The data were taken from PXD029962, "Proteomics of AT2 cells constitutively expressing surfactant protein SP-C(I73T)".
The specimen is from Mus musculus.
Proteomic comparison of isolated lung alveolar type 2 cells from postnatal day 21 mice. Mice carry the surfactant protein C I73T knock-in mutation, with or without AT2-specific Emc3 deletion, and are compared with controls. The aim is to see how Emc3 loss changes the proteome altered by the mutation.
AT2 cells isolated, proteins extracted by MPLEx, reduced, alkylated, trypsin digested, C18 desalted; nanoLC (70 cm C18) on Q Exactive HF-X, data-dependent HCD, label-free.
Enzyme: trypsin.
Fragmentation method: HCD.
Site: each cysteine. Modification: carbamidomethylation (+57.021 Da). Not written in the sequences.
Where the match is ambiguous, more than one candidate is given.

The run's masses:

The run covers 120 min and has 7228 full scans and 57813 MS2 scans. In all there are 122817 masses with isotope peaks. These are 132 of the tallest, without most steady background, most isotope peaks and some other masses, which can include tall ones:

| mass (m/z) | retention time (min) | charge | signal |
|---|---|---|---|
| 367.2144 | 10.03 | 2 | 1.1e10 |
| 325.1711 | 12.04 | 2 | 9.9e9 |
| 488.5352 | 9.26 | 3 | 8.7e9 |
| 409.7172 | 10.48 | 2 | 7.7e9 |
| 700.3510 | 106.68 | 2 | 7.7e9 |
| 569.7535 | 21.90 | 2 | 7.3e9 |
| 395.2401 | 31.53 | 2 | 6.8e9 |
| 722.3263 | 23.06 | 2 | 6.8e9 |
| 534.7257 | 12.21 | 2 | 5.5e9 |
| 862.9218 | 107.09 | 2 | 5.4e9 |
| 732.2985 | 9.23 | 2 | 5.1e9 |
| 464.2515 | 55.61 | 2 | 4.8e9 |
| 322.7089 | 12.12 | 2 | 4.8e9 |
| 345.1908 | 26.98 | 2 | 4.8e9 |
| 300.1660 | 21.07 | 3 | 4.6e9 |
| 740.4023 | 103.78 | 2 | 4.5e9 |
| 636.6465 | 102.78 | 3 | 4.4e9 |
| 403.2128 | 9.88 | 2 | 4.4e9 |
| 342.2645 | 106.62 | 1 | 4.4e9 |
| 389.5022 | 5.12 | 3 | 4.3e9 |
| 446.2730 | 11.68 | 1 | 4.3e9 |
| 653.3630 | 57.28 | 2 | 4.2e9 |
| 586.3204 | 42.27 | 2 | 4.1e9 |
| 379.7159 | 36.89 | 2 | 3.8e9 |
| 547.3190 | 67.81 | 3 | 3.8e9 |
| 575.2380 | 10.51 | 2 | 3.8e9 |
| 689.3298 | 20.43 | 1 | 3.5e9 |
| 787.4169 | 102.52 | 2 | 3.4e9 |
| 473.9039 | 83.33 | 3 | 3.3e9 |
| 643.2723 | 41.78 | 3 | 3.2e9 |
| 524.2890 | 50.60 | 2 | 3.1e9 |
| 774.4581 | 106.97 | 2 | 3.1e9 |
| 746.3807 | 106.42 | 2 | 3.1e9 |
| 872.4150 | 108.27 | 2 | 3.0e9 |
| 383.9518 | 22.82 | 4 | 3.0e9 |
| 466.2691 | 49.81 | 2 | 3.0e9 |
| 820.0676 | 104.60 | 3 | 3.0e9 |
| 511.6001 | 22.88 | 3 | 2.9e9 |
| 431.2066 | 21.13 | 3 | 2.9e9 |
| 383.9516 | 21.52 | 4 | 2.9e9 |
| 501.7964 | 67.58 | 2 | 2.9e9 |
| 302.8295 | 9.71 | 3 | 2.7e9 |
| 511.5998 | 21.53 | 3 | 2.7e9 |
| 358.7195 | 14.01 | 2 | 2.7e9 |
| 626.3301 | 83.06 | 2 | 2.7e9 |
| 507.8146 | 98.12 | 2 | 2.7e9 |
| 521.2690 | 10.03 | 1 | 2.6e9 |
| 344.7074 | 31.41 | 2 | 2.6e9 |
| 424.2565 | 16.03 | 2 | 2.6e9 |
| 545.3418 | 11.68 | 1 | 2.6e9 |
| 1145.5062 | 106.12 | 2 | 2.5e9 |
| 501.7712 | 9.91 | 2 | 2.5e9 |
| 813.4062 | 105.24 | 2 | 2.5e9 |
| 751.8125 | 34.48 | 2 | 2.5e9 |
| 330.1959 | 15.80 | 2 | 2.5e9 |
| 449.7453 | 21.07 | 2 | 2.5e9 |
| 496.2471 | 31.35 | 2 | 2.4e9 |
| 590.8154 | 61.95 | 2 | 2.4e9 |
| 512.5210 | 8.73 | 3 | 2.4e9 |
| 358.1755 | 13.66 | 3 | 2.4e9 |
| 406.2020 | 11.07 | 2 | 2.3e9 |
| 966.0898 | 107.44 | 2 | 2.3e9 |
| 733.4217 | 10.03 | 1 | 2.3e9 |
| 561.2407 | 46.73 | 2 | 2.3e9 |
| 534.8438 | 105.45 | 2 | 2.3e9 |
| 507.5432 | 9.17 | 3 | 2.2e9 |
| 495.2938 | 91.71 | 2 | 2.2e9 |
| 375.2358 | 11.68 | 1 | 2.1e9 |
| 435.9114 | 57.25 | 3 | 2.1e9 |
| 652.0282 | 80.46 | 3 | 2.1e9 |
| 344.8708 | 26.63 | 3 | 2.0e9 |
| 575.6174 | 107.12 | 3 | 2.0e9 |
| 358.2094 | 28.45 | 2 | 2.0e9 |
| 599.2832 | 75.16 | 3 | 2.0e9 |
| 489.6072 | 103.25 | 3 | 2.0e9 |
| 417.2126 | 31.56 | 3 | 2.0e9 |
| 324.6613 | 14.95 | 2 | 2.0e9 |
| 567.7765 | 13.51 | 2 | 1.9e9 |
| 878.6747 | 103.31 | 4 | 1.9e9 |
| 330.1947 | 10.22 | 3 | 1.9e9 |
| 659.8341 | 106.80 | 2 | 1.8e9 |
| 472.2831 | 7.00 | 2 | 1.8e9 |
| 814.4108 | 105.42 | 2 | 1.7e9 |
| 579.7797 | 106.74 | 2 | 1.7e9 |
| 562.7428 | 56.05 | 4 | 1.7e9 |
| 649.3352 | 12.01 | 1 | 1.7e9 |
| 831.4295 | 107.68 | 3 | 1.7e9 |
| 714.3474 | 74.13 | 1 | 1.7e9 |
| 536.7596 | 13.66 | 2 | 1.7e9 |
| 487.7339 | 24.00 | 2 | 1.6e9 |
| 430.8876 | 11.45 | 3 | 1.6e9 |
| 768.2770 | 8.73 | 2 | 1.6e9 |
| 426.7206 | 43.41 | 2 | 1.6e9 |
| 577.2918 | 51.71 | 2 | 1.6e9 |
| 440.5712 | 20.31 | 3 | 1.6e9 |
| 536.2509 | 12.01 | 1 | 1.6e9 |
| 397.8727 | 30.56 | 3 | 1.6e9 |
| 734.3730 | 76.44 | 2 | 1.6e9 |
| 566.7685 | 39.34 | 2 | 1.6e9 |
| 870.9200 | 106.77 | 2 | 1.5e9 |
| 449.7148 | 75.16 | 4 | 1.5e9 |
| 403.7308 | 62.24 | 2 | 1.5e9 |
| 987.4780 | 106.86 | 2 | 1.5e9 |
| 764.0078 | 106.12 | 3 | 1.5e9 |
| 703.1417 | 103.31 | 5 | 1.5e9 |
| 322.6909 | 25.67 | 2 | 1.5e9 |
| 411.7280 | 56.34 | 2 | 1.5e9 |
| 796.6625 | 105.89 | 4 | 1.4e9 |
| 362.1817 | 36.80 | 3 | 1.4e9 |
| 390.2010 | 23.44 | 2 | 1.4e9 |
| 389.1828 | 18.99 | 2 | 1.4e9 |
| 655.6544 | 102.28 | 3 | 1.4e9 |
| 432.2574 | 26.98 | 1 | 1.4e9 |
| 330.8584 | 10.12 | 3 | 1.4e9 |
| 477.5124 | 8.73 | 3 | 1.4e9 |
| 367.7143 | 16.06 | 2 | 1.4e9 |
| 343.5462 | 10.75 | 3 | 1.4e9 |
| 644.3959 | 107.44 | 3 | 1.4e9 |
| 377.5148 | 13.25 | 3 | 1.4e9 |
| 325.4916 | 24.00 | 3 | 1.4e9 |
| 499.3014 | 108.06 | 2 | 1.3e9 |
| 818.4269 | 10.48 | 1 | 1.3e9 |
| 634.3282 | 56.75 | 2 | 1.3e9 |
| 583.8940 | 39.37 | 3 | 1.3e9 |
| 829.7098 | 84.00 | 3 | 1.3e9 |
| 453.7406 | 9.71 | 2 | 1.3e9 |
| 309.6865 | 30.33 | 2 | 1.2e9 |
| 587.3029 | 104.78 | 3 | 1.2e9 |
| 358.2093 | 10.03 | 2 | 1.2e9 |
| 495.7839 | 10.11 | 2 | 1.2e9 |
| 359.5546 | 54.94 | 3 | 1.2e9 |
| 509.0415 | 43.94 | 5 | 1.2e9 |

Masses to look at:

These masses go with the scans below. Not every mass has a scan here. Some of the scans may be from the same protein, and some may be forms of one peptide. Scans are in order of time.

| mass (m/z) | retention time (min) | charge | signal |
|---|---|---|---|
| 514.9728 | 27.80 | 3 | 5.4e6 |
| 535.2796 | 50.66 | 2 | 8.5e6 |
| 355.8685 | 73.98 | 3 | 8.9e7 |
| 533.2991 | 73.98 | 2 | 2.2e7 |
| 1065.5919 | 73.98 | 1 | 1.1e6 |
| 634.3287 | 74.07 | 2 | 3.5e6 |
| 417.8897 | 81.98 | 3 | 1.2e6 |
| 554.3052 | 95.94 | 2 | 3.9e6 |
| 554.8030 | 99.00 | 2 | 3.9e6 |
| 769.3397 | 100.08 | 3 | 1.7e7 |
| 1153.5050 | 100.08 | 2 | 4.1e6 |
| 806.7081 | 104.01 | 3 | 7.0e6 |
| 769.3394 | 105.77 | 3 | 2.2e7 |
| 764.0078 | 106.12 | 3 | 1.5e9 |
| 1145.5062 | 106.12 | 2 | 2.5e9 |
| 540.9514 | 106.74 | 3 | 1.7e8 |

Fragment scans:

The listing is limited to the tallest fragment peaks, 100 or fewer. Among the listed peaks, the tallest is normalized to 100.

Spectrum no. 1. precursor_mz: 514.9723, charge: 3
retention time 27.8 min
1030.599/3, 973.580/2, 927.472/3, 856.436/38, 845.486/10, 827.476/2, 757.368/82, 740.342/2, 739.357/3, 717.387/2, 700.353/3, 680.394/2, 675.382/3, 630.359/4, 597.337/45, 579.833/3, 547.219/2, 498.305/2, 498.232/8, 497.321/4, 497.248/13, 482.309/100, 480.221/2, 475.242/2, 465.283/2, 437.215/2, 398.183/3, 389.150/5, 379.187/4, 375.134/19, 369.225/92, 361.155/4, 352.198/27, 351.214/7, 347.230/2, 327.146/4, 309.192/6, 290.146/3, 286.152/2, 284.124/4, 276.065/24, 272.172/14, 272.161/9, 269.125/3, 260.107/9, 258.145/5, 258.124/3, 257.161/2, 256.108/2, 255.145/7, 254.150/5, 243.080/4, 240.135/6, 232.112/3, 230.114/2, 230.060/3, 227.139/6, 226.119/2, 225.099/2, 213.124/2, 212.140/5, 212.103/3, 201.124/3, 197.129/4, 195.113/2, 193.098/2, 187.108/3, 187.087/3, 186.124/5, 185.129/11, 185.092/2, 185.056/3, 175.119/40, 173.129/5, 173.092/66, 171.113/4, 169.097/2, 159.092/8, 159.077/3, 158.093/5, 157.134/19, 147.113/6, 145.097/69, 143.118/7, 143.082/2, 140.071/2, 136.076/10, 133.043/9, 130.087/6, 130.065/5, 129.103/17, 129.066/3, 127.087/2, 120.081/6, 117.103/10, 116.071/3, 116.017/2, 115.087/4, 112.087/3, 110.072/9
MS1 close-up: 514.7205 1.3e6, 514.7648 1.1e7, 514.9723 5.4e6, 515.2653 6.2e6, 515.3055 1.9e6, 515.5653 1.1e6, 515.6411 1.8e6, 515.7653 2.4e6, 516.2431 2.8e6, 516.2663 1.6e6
Assigned peaks:
- 157.134: a2
- 129.103: y1-H2O
- 185.129: b2
- 845.486: y8
- 147.113: y1
- 130.087: y1-NH3
- 630.359: y13++
- 675.382: y6
- 1030.599: y10
- 112.087: imm R-NH3
- 579.833: y12++
- 973.580: y9
- 347.230: y3
- 827.476: y8-H2O
Best match: ALVTGAGKGIGRDTVK
Estimated probability: 99%
Source protein: Carbonyl reductase [NADPH] 2 (Cbr2, P08074)

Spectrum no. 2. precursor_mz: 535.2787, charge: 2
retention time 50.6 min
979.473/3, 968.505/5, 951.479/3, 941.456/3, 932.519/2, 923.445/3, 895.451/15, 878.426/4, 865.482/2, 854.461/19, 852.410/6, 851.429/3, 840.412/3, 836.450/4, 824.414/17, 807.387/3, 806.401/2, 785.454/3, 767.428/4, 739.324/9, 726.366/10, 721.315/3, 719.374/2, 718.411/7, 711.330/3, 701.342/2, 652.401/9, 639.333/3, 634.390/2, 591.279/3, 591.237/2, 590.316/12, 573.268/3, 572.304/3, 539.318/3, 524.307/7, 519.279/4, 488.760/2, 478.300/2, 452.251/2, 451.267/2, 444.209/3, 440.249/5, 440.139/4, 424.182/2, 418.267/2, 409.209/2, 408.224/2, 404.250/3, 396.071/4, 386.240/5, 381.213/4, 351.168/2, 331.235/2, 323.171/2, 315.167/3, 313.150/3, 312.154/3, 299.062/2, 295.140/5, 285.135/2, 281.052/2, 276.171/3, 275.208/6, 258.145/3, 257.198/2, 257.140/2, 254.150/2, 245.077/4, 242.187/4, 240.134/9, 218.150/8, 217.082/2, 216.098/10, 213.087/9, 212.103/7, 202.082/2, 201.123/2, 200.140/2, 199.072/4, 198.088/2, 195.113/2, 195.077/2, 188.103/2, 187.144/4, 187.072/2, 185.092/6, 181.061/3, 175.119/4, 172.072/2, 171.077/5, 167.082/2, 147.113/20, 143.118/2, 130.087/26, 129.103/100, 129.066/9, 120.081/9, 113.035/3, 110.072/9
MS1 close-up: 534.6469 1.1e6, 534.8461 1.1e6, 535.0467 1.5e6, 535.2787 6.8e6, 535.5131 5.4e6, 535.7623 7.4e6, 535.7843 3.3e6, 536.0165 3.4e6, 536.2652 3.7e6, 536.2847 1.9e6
Assigned peaks:
- 129.103: y1-H2O
- 130.087: y1-NH3
- 147.113: y1
- 854.461: y8
- 824.414: a8
- 895.451: a9
- 216.098: b2
- 739.324: b7
- 218.150: y2
- 852.410: b8
- 968.505: y9
- 767.428: y7
- 199.072: b2-NH3
- 836.450: y8-H2O
- 440.139: b4
- 721.315: b7-H2O
- 923.445: b9
- 711.330: a7
- 951.479: y9-NH3
- 201.123: y2-NH3
- 198.088: b2-H2O
- 188.103: a2
- 200.140: y2-H2O
- 331.235: y3
- 418.267: y4
Best match: TNSDLVSLAK and a sodium ion in place of a proton (+21.982 Da), position not fixed by the fragments
Estimated probability: 90%
Source protein: Carbonyl reductase [NADPH] 2 (Cbr2, P08074)

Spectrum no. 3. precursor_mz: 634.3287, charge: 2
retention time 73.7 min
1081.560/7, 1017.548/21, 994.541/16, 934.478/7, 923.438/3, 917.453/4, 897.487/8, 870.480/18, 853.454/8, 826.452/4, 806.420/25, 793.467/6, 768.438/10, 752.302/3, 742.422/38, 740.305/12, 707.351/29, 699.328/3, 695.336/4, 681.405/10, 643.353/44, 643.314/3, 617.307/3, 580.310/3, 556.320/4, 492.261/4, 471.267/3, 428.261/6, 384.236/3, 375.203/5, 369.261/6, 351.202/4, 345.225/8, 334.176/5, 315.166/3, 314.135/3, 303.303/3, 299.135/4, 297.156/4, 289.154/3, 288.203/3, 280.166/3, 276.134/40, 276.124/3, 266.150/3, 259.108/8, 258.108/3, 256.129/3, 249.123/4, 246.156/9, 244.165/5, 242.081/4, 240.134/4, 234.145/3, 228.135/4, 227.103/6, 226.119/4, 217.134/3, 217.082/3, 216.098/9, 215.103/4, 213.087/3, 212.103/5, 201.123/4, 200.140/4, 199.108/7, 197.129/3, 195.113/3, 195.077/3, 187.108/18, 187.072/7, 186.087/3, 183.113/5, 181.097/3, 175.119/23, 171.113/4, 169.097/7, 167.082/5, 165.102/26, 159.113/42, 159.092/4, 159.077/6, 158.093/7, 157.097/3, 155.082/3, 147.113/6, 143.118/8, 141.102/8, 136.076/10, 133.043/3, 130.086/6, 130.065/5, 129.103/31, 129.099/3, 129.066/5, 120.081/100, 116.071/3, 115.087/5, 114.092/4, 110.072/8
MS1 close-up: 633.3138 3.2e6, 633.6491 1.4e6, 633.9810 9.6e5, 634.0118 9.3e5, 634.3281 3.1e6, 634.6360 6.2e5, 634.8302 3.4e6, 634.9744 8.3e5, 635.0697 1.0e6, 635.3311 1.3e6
Assigned peaks:
- 120.081: imm F
- 643.353: y6-CH4SO
- 159.113: a2
- 742.422: y7-CH4SO
- 707.351: y6
- 806.420: y7
- 175.119: y1
- 1017.548: y9-CH4SO
- 870.480: y8-CH4SO
- 187.108: b2
- 246.156: y2
- 345.225: y3
- 934.478: y8
- 158.093: y1-NH3
- 169.097: b2-H2O
- 428.261: y4-CH4SO
- 334.176: b3
- 375.203: internal VFQ
- 297.156: internal QVS-H2O
- 492.261: y4
- 556.320: y5-CH4SO
- 917.453: y8-NH3
- 315.166: internal QVS
- 923.438: b8
Best match: SVFQVSQM[Oxidation]VAR
Estimated probability: 99%
Source protein: Carbonyl reductase [NADPH] 2 (Cbr2, P08074)

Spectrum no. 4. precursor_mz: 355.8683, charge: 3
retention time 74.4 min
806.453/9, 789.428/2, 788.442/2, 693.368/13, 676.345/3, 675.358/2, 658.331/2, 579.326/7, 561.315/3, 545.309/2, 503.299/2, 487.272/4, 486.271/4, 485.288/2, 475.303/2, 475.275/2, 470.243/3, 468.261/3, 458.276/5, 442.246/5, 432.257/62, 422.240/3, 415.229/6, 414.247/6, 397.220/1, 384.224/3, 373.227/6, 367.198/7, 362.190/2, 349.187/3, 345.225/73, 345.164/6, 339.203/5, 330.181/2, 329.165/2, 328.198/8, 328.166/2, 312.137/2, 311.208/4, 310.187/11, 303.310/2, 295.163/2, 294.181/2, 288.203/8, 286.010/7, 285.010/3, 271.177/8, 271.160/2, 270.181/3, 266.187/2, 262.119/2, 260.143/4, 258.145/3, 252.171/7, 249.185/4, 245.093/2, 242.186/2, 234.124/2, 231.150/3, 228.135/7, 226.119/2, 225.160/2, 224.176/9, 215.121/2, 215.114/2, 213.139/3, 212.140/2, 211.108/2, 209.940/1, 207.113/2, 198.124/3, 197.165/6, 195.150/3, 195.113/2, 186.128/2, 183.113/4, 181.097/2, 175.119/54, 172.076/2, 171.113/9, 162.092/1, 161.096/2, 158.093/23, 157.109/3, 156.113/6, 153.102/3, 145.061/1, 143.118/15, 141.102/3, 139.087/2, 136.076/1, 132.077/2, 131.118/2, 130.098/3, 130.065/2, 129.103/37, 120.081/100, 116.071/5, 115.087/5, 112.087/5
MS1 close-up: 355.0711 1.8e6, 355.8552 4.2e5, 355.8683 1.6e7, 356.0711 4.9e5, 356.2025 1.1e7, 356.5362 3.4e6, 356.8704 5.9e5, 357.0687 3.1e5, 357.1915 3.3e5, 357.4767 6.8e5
Assigned peaks:
- 120.081: imm F
- 345.225: y3
- 432.257: y4
- 175.119: y1
- 158.093: y1-NH3
- 143.118: internal GL-CO
- 693.368: y6
- 806.453: y7
- 171.113: internal GL
- 328.198: y3-NH3
- 288.203: y2
- 271.177: y2-NH3
- 579.326: y5
- 228.135: internal LN
- 414.247: y4-H2O
- 415.229: y4-NH3
- 373.227: b3
- 112.087: imm R-NH3
- 260.143: b2
- 487.272: b4
- 470.243: b4-NH3
- 561.315: y5-H2O
- 676.345: y6-NH3
- 157.109: y1-H2O
- 258.145: internal SGL
- 234.124: internal NF-CO
- 789.428: y7-NH3
- 675.358: y6-H2O
- 503.299: internal KLNF
- 788.442: y7-H2O
- 262.119: internal NF
- 242.186: internal KL
- 145.061: internal SG
Best match: MKLNFSGLR
Estimated probability: 99%
Source protein: Carbonyl reductase [NADPH] 2 (Cbr2, P08074)

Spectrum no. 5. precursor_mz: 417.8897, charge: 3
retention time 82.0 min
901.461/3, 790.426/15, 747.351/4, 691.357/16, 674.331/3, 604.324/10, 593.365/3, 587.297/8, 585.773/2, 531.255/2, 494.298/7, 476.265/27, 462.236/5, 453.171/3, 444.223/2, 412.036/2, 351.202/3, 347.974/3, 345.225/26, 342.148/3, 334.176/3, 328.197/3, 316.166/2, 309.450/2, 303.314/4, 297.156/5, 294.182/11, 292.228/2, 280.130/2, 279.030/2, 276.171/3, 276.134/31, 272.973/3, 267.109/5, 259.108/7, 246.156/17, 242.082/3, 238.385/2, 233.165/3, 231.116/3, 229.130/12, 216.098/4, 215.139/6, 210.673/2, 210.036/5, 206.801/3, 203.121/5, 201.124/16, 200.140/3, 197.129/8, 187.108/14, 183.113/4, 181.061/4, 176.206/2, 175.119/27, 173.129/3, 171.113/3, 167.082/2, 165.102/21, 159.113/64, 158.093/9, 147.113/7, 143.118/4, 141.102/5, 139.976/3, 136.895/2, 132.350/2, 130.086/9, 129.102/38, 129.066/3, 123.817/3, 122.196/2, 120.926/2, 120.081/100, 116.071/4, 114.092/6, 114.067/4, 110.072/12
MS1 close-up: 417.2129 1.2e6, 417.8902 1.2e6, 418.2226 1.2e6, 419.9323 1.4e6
Compared with scan 3, the neutral mass is about 16.00 Da lighter. The peaks in common include that scan's b2, b3, y1, y2 and y3. Shifted by that mass: that scan's y4 to 476.265, y6 to 691.357, y7 to 790.426.
Assigned peaks:
- 120.081: imm F
- 159.113: a2
- 276.134: internal FQ
- 175.119: y1
- 476.265: y4
- 345.225: y3
- 246.156: y2
- 691.357: y6
- 790.426: y7
- 187.108: b2
- 229.130: y2-NH3
- 604.324: y5
- 158.093: y1-NH3
- 587.297: y5-NH3
- 462.236: b4
- 203.121: internal MV-CO
- 143.118: internal VA-CO
- 216.098: internal SQ
- 328.197: y3-NH3
- 171.113: internal VA
- 901.461: y8-NH3
- 674.331: y6-NH3
- 231.116: internal MV
- 334.176: b3
- 444.223: b4-H2O
- 316.166: b3-H2O
Best match: SVFQVSQMVAR
Estimated probability: 99%
Source protein: Carbonyl reductase [NADPH] 2 (Cbr2, P08074)

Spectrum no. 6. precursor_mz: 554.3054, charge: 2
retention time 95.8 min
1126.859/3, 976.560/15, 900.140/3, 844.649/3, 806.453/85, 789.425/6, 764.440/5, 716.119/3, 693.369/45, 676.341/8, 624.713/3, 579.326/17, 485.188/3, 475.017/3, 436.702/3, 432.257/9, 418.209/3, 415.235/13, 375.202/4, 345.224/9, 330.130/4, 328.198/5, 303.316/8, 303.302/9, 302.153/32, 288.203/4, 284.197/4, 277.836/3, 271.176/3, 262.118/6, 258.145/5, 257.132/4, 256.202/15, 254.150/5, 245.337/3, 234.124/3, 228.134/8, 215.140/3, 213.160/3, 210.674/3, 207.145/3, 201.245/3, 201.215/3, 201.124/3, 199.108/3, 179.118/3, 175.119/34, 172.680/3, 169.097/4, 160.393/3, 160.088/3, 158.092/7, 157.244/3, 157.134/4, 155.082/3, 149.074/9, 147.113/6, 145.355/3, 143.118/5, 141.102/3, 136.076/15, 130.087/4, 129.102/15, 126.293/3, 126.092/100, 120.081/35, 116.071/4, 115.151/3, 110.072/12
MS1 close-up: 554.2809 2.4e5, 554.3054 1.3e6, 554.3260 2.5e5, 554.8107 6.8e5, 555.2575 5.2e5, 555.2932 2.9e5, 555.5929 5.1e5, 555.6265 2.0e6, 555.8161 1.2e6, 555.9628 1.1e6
Against scan 4, this peptide measures about 42.01 Da heavier. Recurring here: that scan's y1, y2, y3, y4, y5, y6 and y7. Moved by the same mass: that scan's b2 to 302.153, b3 to 415.235.
Assigned peaks:
- 806.453: y7
- 693.369: y6
- 120.081: imm F
- 175.119: y1
- 302.153: b2
- 579.326: y5
- 415.235: b3
- 432.257: y4
- 345.224: y3
- 228.134: internal LN
- 158.092: y1-NH3
- 262.118: internal NF
- 789.425: y7-NH3
- 258.145: internal SGL
- 328.198: y3-NH3
- 288.203: y2
- 375.202: internal LNF
- 234.124: internal NF-CO
- 271.176: y2-NH3
Best match: [Acetyl]-MKLNFSGLR
Estimated probability: 98%
Source protein: Carbonyl reductase [NADPH] 2 (Cbr2, P08074)

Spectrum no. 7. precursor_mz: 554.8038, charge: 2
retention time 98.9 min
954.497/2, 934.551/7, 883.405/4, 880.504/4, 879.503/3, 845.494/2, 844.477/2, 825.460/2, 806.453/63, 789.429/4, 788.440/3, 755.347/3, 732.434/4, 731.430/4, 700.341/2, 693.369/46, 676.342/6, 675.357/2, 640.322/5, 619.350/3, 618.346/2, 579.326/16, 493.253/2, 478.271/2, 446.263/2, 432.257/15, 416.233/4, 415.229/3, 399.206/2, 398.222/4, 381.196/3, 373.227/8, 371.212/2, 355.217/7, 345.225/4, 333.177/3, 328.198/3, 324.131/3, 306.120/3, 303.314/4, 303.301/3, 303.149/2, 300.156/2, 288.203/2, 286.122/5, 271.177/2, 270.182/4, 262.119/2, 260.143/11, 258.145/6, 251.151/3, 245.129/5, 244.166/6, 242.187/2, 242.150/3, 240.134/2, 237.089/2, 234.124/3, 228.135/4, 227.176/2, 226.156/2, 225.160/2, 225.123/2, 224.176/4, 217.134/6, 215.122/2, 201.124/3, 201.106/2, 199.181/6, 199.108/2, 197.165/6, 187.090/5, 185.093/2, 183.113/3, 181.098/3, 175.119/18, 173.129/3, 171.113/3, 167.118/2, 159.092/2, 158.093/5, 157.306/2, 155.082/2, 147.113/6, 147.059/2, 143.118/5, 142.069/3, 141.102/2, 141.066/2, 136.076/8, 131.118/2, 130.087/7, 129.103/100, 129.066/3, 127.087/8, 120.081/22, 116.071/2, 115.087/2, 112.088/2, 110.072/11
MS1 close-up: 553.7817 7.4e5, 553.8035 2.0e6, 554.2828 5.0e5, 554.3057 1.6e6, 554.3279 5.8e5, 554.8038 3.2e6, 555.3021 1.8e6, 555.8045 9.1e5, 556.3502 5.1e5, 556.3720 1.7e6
Against scan 4, the neutral mass is about 43.01 Da heavier. Shared peaks include scan 4's y1, y2, y3, y4, y5, y6 and y7. Shifted by that mass: that scan's b2 to 303.149, b3 to 416.233.
Assigned peaks:
- 806.453: y7
- 693.369: y6
- 120.081: imm F
- 175.119: y1
- 579.326: y5
- 432.257: y4
- 934.551: y8
- 676.342: y6-NH3
- 258.145: internal SGL
- 286.122: b2-NH3
- 158.093: y1-NH3
- 789.429: y7-NH3
- 416.233: b3
- 398.222: b3-H2O
- 345.225: y3
- 328.198: y3-NH3
- 415.229: y4-NH3
- 788.440: y7-H2O
- 112.088: imm R-NH3
- 675.357: y6-H2O
- 303.149: b2
- 147.059: a1
- 271.177: y2-NH3
- 399.206: b3-NH3
- 288.203: y2
- 240.134: internal SGL-H2O
Best match: [Carbamyl]-MKLNFSGLR
Estimated probability: 90%
Source protein: Carbonyl reductase [NADPH] 2 (Cbr2, P08074)

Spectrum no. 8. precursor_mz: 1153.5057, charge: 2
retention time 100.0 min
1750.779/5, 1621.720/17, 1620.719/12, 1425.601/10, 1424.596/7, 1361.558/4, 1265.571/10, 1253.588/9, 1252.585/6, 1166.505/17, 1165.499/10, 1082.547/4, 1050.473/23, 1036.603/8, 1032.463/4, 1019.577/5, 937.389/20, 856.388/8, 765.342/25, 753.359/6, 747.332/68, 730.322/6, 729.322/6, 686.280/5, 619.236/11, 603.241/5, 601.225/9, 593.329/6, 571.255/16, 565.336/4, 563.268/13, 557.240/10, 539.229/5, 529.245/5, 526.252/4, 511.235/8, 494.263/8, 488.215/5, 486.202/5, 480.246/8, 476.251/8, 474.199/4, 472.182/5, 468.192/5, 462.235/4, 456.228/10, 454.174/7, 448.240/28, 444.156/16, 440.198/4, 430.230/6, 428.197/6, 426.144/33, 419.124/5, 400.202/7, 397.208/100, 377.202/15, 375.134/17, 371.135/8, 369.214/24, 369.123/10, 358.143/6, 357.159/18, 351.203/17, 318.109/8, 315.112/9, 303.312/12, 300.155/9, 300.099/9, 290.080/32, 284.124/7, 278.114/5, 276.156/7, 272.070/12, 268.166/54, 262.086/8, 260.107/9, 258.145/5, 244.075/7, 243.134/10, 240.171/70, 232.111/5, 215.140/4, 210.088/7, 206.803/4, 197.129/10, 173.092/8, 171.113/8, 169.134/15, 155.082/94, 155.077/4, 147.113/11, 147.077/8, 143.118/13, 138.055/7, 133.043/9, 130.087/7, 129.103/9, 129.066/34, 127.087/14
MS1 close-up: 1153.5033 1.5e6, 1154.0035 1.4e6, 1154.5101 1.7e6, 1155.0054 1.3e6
Assigned peaks:
- 397.208: internal PGIE
- 747.332: y6-H2O
- 268.166: internal PGI
- 426.144: b4-H2O
- 290.080: b2
- 448.240: y4
- 765.342: y6
- 1050.473: y9
- 937.389: y8
- 357.159: internal PVC
- 375.134: internal CVD
- 1621.720: y14 13C
- 571.255: internal PVCVD
- 444.156: b4
- 377.202: y3
- 563.268: y5
- 1620.719: y14
- 272.070: b2-H2O
- 147.113: y1
- 1425.601: y12 13C
- 1165.499: y10
- 369.123: b3-H2O
- 456.228: internal PVCV
- 557.240: b5
- 129.103: y1-H2O
- 315.112: internal CPG
- 300.155: internal GIE
- 133.043: imm C(cam)
- 494.263: internal PGIEP
- 262.086: a2
- 1424.596: y12
- 276.156: y2
- 130.087: y1-NH3
- 593.329: internal PGIEPV
- 428.197: internal CPGI
- 430.230: y4-H2O
- 488.215: internal CVDL
- 539.229: b5-H2O
- 529.245: a5
- 258.145: y2-H2O
- 486.202: internal EPVC
- 686.280: b6
- 1032.463: y9-H2O
- 474.199: internal VCVD
Best match: ECPGIEPVCVDLGDW[Oxidation]DATEK
Estimated probability: 90%
Source protein: Carbonyl reductase [NADPH] 2 (Cbr2, P08074)

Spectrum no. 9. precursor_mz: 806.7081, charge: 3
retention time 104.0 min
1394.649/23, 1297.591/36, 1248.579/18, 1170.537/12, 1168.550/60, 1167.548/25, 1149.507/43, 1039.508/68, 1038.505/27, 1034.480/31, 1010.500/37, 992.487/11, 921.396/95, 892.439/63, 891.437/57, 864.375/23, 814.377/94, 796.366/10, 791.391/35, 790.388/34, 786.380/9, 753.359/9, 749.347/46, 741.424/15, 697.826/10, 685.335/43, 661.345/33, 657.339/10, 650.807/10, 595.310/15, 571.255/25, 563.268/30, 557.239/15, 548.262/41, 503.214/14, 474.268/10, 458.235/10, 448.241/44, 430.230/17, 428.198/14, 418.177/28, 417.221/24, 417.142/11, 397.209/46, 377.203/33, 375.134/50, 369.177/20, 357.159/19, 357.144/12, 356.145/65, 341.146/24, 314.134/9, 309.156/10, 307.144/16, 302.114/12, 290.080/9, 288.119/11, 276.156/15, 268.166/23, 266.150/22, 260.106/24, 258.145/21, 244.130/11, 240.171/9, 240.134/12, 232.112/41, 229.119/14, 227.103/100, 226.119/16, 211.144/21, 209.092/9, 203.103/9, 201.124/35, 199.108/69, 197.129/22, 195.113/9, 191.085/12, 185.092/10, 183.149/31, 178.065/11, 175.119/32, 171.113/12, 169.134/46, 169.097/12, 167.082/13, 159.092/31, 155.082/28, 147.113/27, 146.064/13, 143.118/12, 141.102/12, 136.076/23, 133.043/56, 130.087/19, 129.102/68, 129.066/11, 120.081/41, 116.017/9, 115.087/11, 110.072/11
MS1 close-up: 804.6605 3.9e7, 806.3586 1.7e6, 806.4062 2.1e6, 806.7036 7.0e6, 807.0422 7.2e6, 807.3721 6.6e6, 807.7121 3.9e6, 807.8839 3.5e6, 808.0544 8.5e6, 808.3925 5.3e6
Compared with scan 8, the neutral mass is about 112.11 Da heavier. The peaks in common include scan 8's y1, y2, y3, y4 and y5.
Assigned peaks:
- 921.396: y8
- 814.377: b7
- 129.102: y1-H2O
- 133.043: imm C(cam)
- 375.134: internal CVD
- 749.347: y6
- 397.209: internal PGIE
- 448.241: y4
- 1149.507: y10
- 685.335: b6
- 1010.500: b9
- 377.203: y3
- 159.092: imm W
- 1034.480: y9
- 563.268: y5
- 418.177: b3
- 147.113: y1
- 571.255: internal PVCVD
- 864.375: y7
- 268.166: internal PGI
- 258.145: b2
- 130.087: y1-NH3
- 357.159: internal PVC
- 1248.579: y11
- 430.230: y4-H2O
- 276.156: y2
- 428.198: internal CPGI
- 240.134: b2-H2O
- 1170.537: b10
- 288.119: internal DAT
- 992.487: b9-H2O
- 417.142: internal DWD
- 657.339: a6
- 796.366: b7-H2O
- 786.380: a7
Best match: KECPGIEPVCVDLGDWDATEK
Estimated probability: 99%
Source protein: Carbonyl reductase [NADPH] 2 (Cbr2, P08074)

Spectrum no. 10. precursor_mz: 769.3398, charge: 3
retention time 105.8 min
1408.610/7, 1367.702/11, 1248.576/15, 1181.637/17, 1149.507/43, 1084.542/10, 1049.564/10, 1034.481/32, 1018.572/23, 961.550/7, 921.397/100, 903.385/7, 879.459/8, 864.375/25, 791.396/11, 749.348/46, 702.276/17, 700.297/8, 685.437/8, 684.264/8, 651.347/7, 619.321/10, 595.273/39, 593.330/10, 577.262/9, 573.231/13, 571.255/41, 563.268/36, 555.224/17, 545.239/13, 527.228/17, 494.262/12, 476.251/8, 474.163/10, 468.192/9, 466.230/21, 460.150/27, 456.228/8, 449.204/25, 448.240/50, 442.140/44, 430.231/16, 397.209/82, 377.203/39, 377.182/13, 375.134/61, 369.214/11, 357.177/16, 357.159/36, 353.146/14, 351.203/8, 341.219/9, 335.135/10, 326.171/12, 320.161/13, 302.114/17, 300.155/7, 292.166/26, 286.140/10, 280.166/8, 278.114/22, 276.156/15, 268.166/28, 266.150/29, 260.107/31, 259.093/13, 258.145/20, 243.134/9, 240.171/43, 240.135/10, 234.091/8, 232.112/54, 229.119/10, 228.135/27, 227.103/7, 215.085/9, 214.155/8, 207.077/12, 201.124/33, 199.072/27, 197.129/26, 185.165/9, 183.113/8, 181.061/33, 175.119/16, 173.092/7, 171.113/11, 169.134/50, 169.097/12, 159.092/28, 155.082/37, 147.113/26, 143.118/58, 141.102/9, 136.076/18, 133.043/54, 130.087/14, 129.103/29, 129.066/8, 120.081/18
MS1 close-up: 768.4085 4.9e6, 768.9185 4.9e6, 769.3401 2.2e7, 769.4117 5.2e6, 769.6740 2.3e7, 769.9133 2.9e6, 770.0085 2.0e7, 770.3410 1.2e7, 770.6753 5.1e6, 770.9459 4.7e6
Same neutral mass as scan 8, in a different charge state, but 6 min later. A modification may sit on another residue here, which would move the fragments between the two sites. The peaks in common include that scan's y1, y2, y3, y4 and y5.
Assigned peaks:
- 921.397: y8
- 397.209: internal GIEP
- 375.134: a3
- 133.043: imm C(cam)
- 448.240: y4
- 749.348: y6
- 442.140: b4-H2O
- 1149.507: y10
- 571.255: internal PVCVD
- 377.203: y3
- 563.268: y5
- 357.159: internal PVC
- 1034.481: y9
- 129.103: y1-H2O
- 159.092: imm W
- 460.150: b4
- 147.113: y1
- 864.375: y7
- 258.145: y2-H2O
- 702.276: b6
- 555.224: b5-H2O
- 430.231: y4-H2O
- 1248.576: y11
- 276.156: y2
- 130.087: y1-NH3
- 545.239: a5
- 573.231: b5
- 326.171: internal EPV
- 286.140: internal DLG
- 474.163: internal GDWD
- 456.228: internal PVCV
- 684.264: b6-H2O
- 1408.610: y12
- 300.155: internal GIE
- 903.385: y8-H2O
Best match: ECP[Oxidation]GIEPVCVDLGDWDATEK
Estimated probability: 70%
Source protein: Carbonyl reductase [NADPH] 2 (Cbr2, P08074), if the peptide is right

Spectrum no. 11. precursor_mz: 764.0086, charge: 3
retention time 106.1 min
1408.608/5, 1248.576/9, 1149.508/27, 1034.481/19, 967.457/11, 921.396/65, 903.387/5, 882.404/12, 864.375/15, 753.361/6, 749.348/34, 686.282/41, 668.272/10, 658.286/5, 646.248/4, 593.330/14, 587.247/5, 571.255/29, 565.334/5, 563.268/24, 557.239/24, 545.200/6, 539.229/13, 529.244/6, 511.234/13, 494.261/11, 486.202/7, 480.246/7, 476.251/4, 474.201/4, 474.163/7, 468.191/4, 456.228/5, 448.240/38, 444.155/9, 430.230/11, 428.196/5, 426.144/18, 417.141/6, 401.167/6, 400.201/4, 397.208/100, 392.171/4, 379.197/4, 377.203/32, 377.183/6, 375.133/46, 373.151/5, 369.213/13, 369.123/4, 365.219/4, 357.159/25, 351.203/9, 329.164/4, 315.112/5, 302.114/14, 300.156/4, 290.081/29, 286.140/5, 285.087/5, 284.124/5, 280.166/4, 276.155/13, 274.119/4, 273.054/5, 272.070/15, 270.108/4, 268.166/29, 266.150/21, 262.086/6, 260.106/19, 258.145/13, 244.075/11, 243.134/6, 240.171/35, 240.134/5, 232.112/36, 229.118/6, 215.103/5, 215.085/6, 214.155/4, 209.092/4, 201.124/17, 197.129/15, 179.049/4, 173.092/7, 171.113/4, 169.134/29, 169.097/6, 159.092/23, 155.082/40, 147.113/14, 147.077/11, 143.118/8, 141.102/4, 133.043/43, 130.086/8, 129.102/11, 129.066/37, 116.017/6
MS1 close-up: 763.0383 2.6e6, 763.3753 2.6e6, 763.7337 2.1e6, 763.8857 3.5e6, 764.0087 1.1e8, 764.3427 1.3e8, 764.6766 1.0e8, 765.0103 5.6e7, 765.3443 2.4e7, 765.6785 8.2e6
Relative to scan 8, the neutral mass is about 15.99 Da lighter. The peaks in common include scan 8's b4, b5, b6, y1, y2, y3, y4 and y5. Moved by the same mass: scan 8's y6 to 749.348, y8 to 921.396, y9 to 1034.481, y10 to 1149.508, y12 to 1408.608.
Assigned peaks:
- 397.208: internal PGIE
- 921.396: y8
- 375.133: internal CVD
- 133.043: imm C(cam)
- 686.282: b6
- 448.240: y4
- 749.348: y6
- 377.203: y3
- 290.081: b2
- 268.166: internal PGI
- 571.255: internal PVCVD
- 1149.508: y10
- 357.159: internal PVC
- 563.268: y5
- 557.239: b5
- 159.092: imm W
- 1034.481: y9
- 426.144: b4-H2O
- 864.375: y7
- 272.070: b2-H2O
- 593.330: internal PGIEPV
- 147.113: y1
- 258.145: y2-H2O
- 539.229: b5-H2O
- 276.155: y2
- 882.404: b8
- 494.261: internal PGIEP
- 430.230: y4-H2O
- 129.102: y1-H2O
- 668.272: b6-H2O
- 1248.576: y11
- 444.155: b4
- 130.086: y1-NH3
- 474.163: internal GDWD
- 486.202: internal EPVC
- 529.244: a5
- 262.086: a2
- 417.141: internal DWD
- 401.167: internal DLGD
- 658.286: a6
- 286.140: internal DLG
- 1408.608: y12
- 456.228: internal PVCV
- 903.387: y8-H2O
- 428.196: internal CPGI
- 373.151: internal WDA
- 315.112: internal CPG
- 369.123: b3-H2O
- 474.201: internal VCVD
- 300.156: internal GIE
Best match: ECPGIEPVCVDLGDWDATEK
Estimated probability: 99%
Source protein: Carbonyl reductase [NADPH] 2 (Cbr2, P08074)

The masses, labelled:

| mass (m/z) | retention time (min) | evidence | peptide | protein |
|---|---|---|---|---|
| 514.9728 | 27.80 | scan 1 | ALVTGAGKGIGRDTVK | Cbr2 |
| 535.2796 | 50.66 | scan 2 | TNSDLVSLAK, carrying a sodium ion in place of a proton (+21.982 Da) at an undetermined site | Cbr2 |
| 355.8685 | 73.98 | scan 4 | MKLNFSGLR | Cbr2 |
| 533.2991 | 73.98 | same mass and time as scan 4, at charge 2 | MKLNFSGLR | Cbr2 |
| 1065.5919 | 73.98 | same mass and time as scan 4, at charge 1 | MKLNFSGLR | Cbr2 |
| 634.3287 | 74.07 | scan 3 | SVFQVSQM[Oxidation]VAR | Cbr2 |
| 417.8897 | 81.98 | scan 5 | SVFQVSQMVAR | Cbr2 |
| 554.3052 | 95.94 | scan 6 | [Acetyl]-MKLNFSGLR | Cbr2 |
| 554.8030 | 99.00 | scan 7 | [Carbamyl]-MKLNFSGLR | Cbr2 |
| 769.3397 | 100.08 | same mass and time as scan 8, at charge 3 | ECPGIEPVCVDLGDW[Oxidation]DATEK | Cbr2 |
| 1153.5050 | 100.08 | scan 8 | ECPGIEPVCVDLGDW[Oxidation]DATEK | Cbr2 |
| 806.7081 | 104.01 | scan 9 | KECPGIEPVCVDLGDWDATEK | Cbr2 |
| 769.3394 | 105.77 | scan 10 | ECP[Oxidation]GIEPVCVDLGDWDATEK (uncertain) | Cbr2, if the peptide is right |
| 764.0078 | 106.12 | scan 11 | ECPGIEPVCVDLGDWDATEK | Cbr2 |
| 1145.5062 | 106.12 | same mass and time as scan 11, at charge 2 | ECPGIEPVCVDLGDWDATEK | Cbr2 |
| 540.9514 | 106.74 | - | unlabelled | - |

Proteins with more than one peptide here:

- Scans 1, 2, 3, 4, 5, 6, 7, 8, 9 and 11: 6 peptides of Carbonyl reductase [NADPH] 2 (Cbr2, P08074). These scans cover residues 1-25, 40-69 and 110-120 of its 244 residues. Scan 10 may belong here too.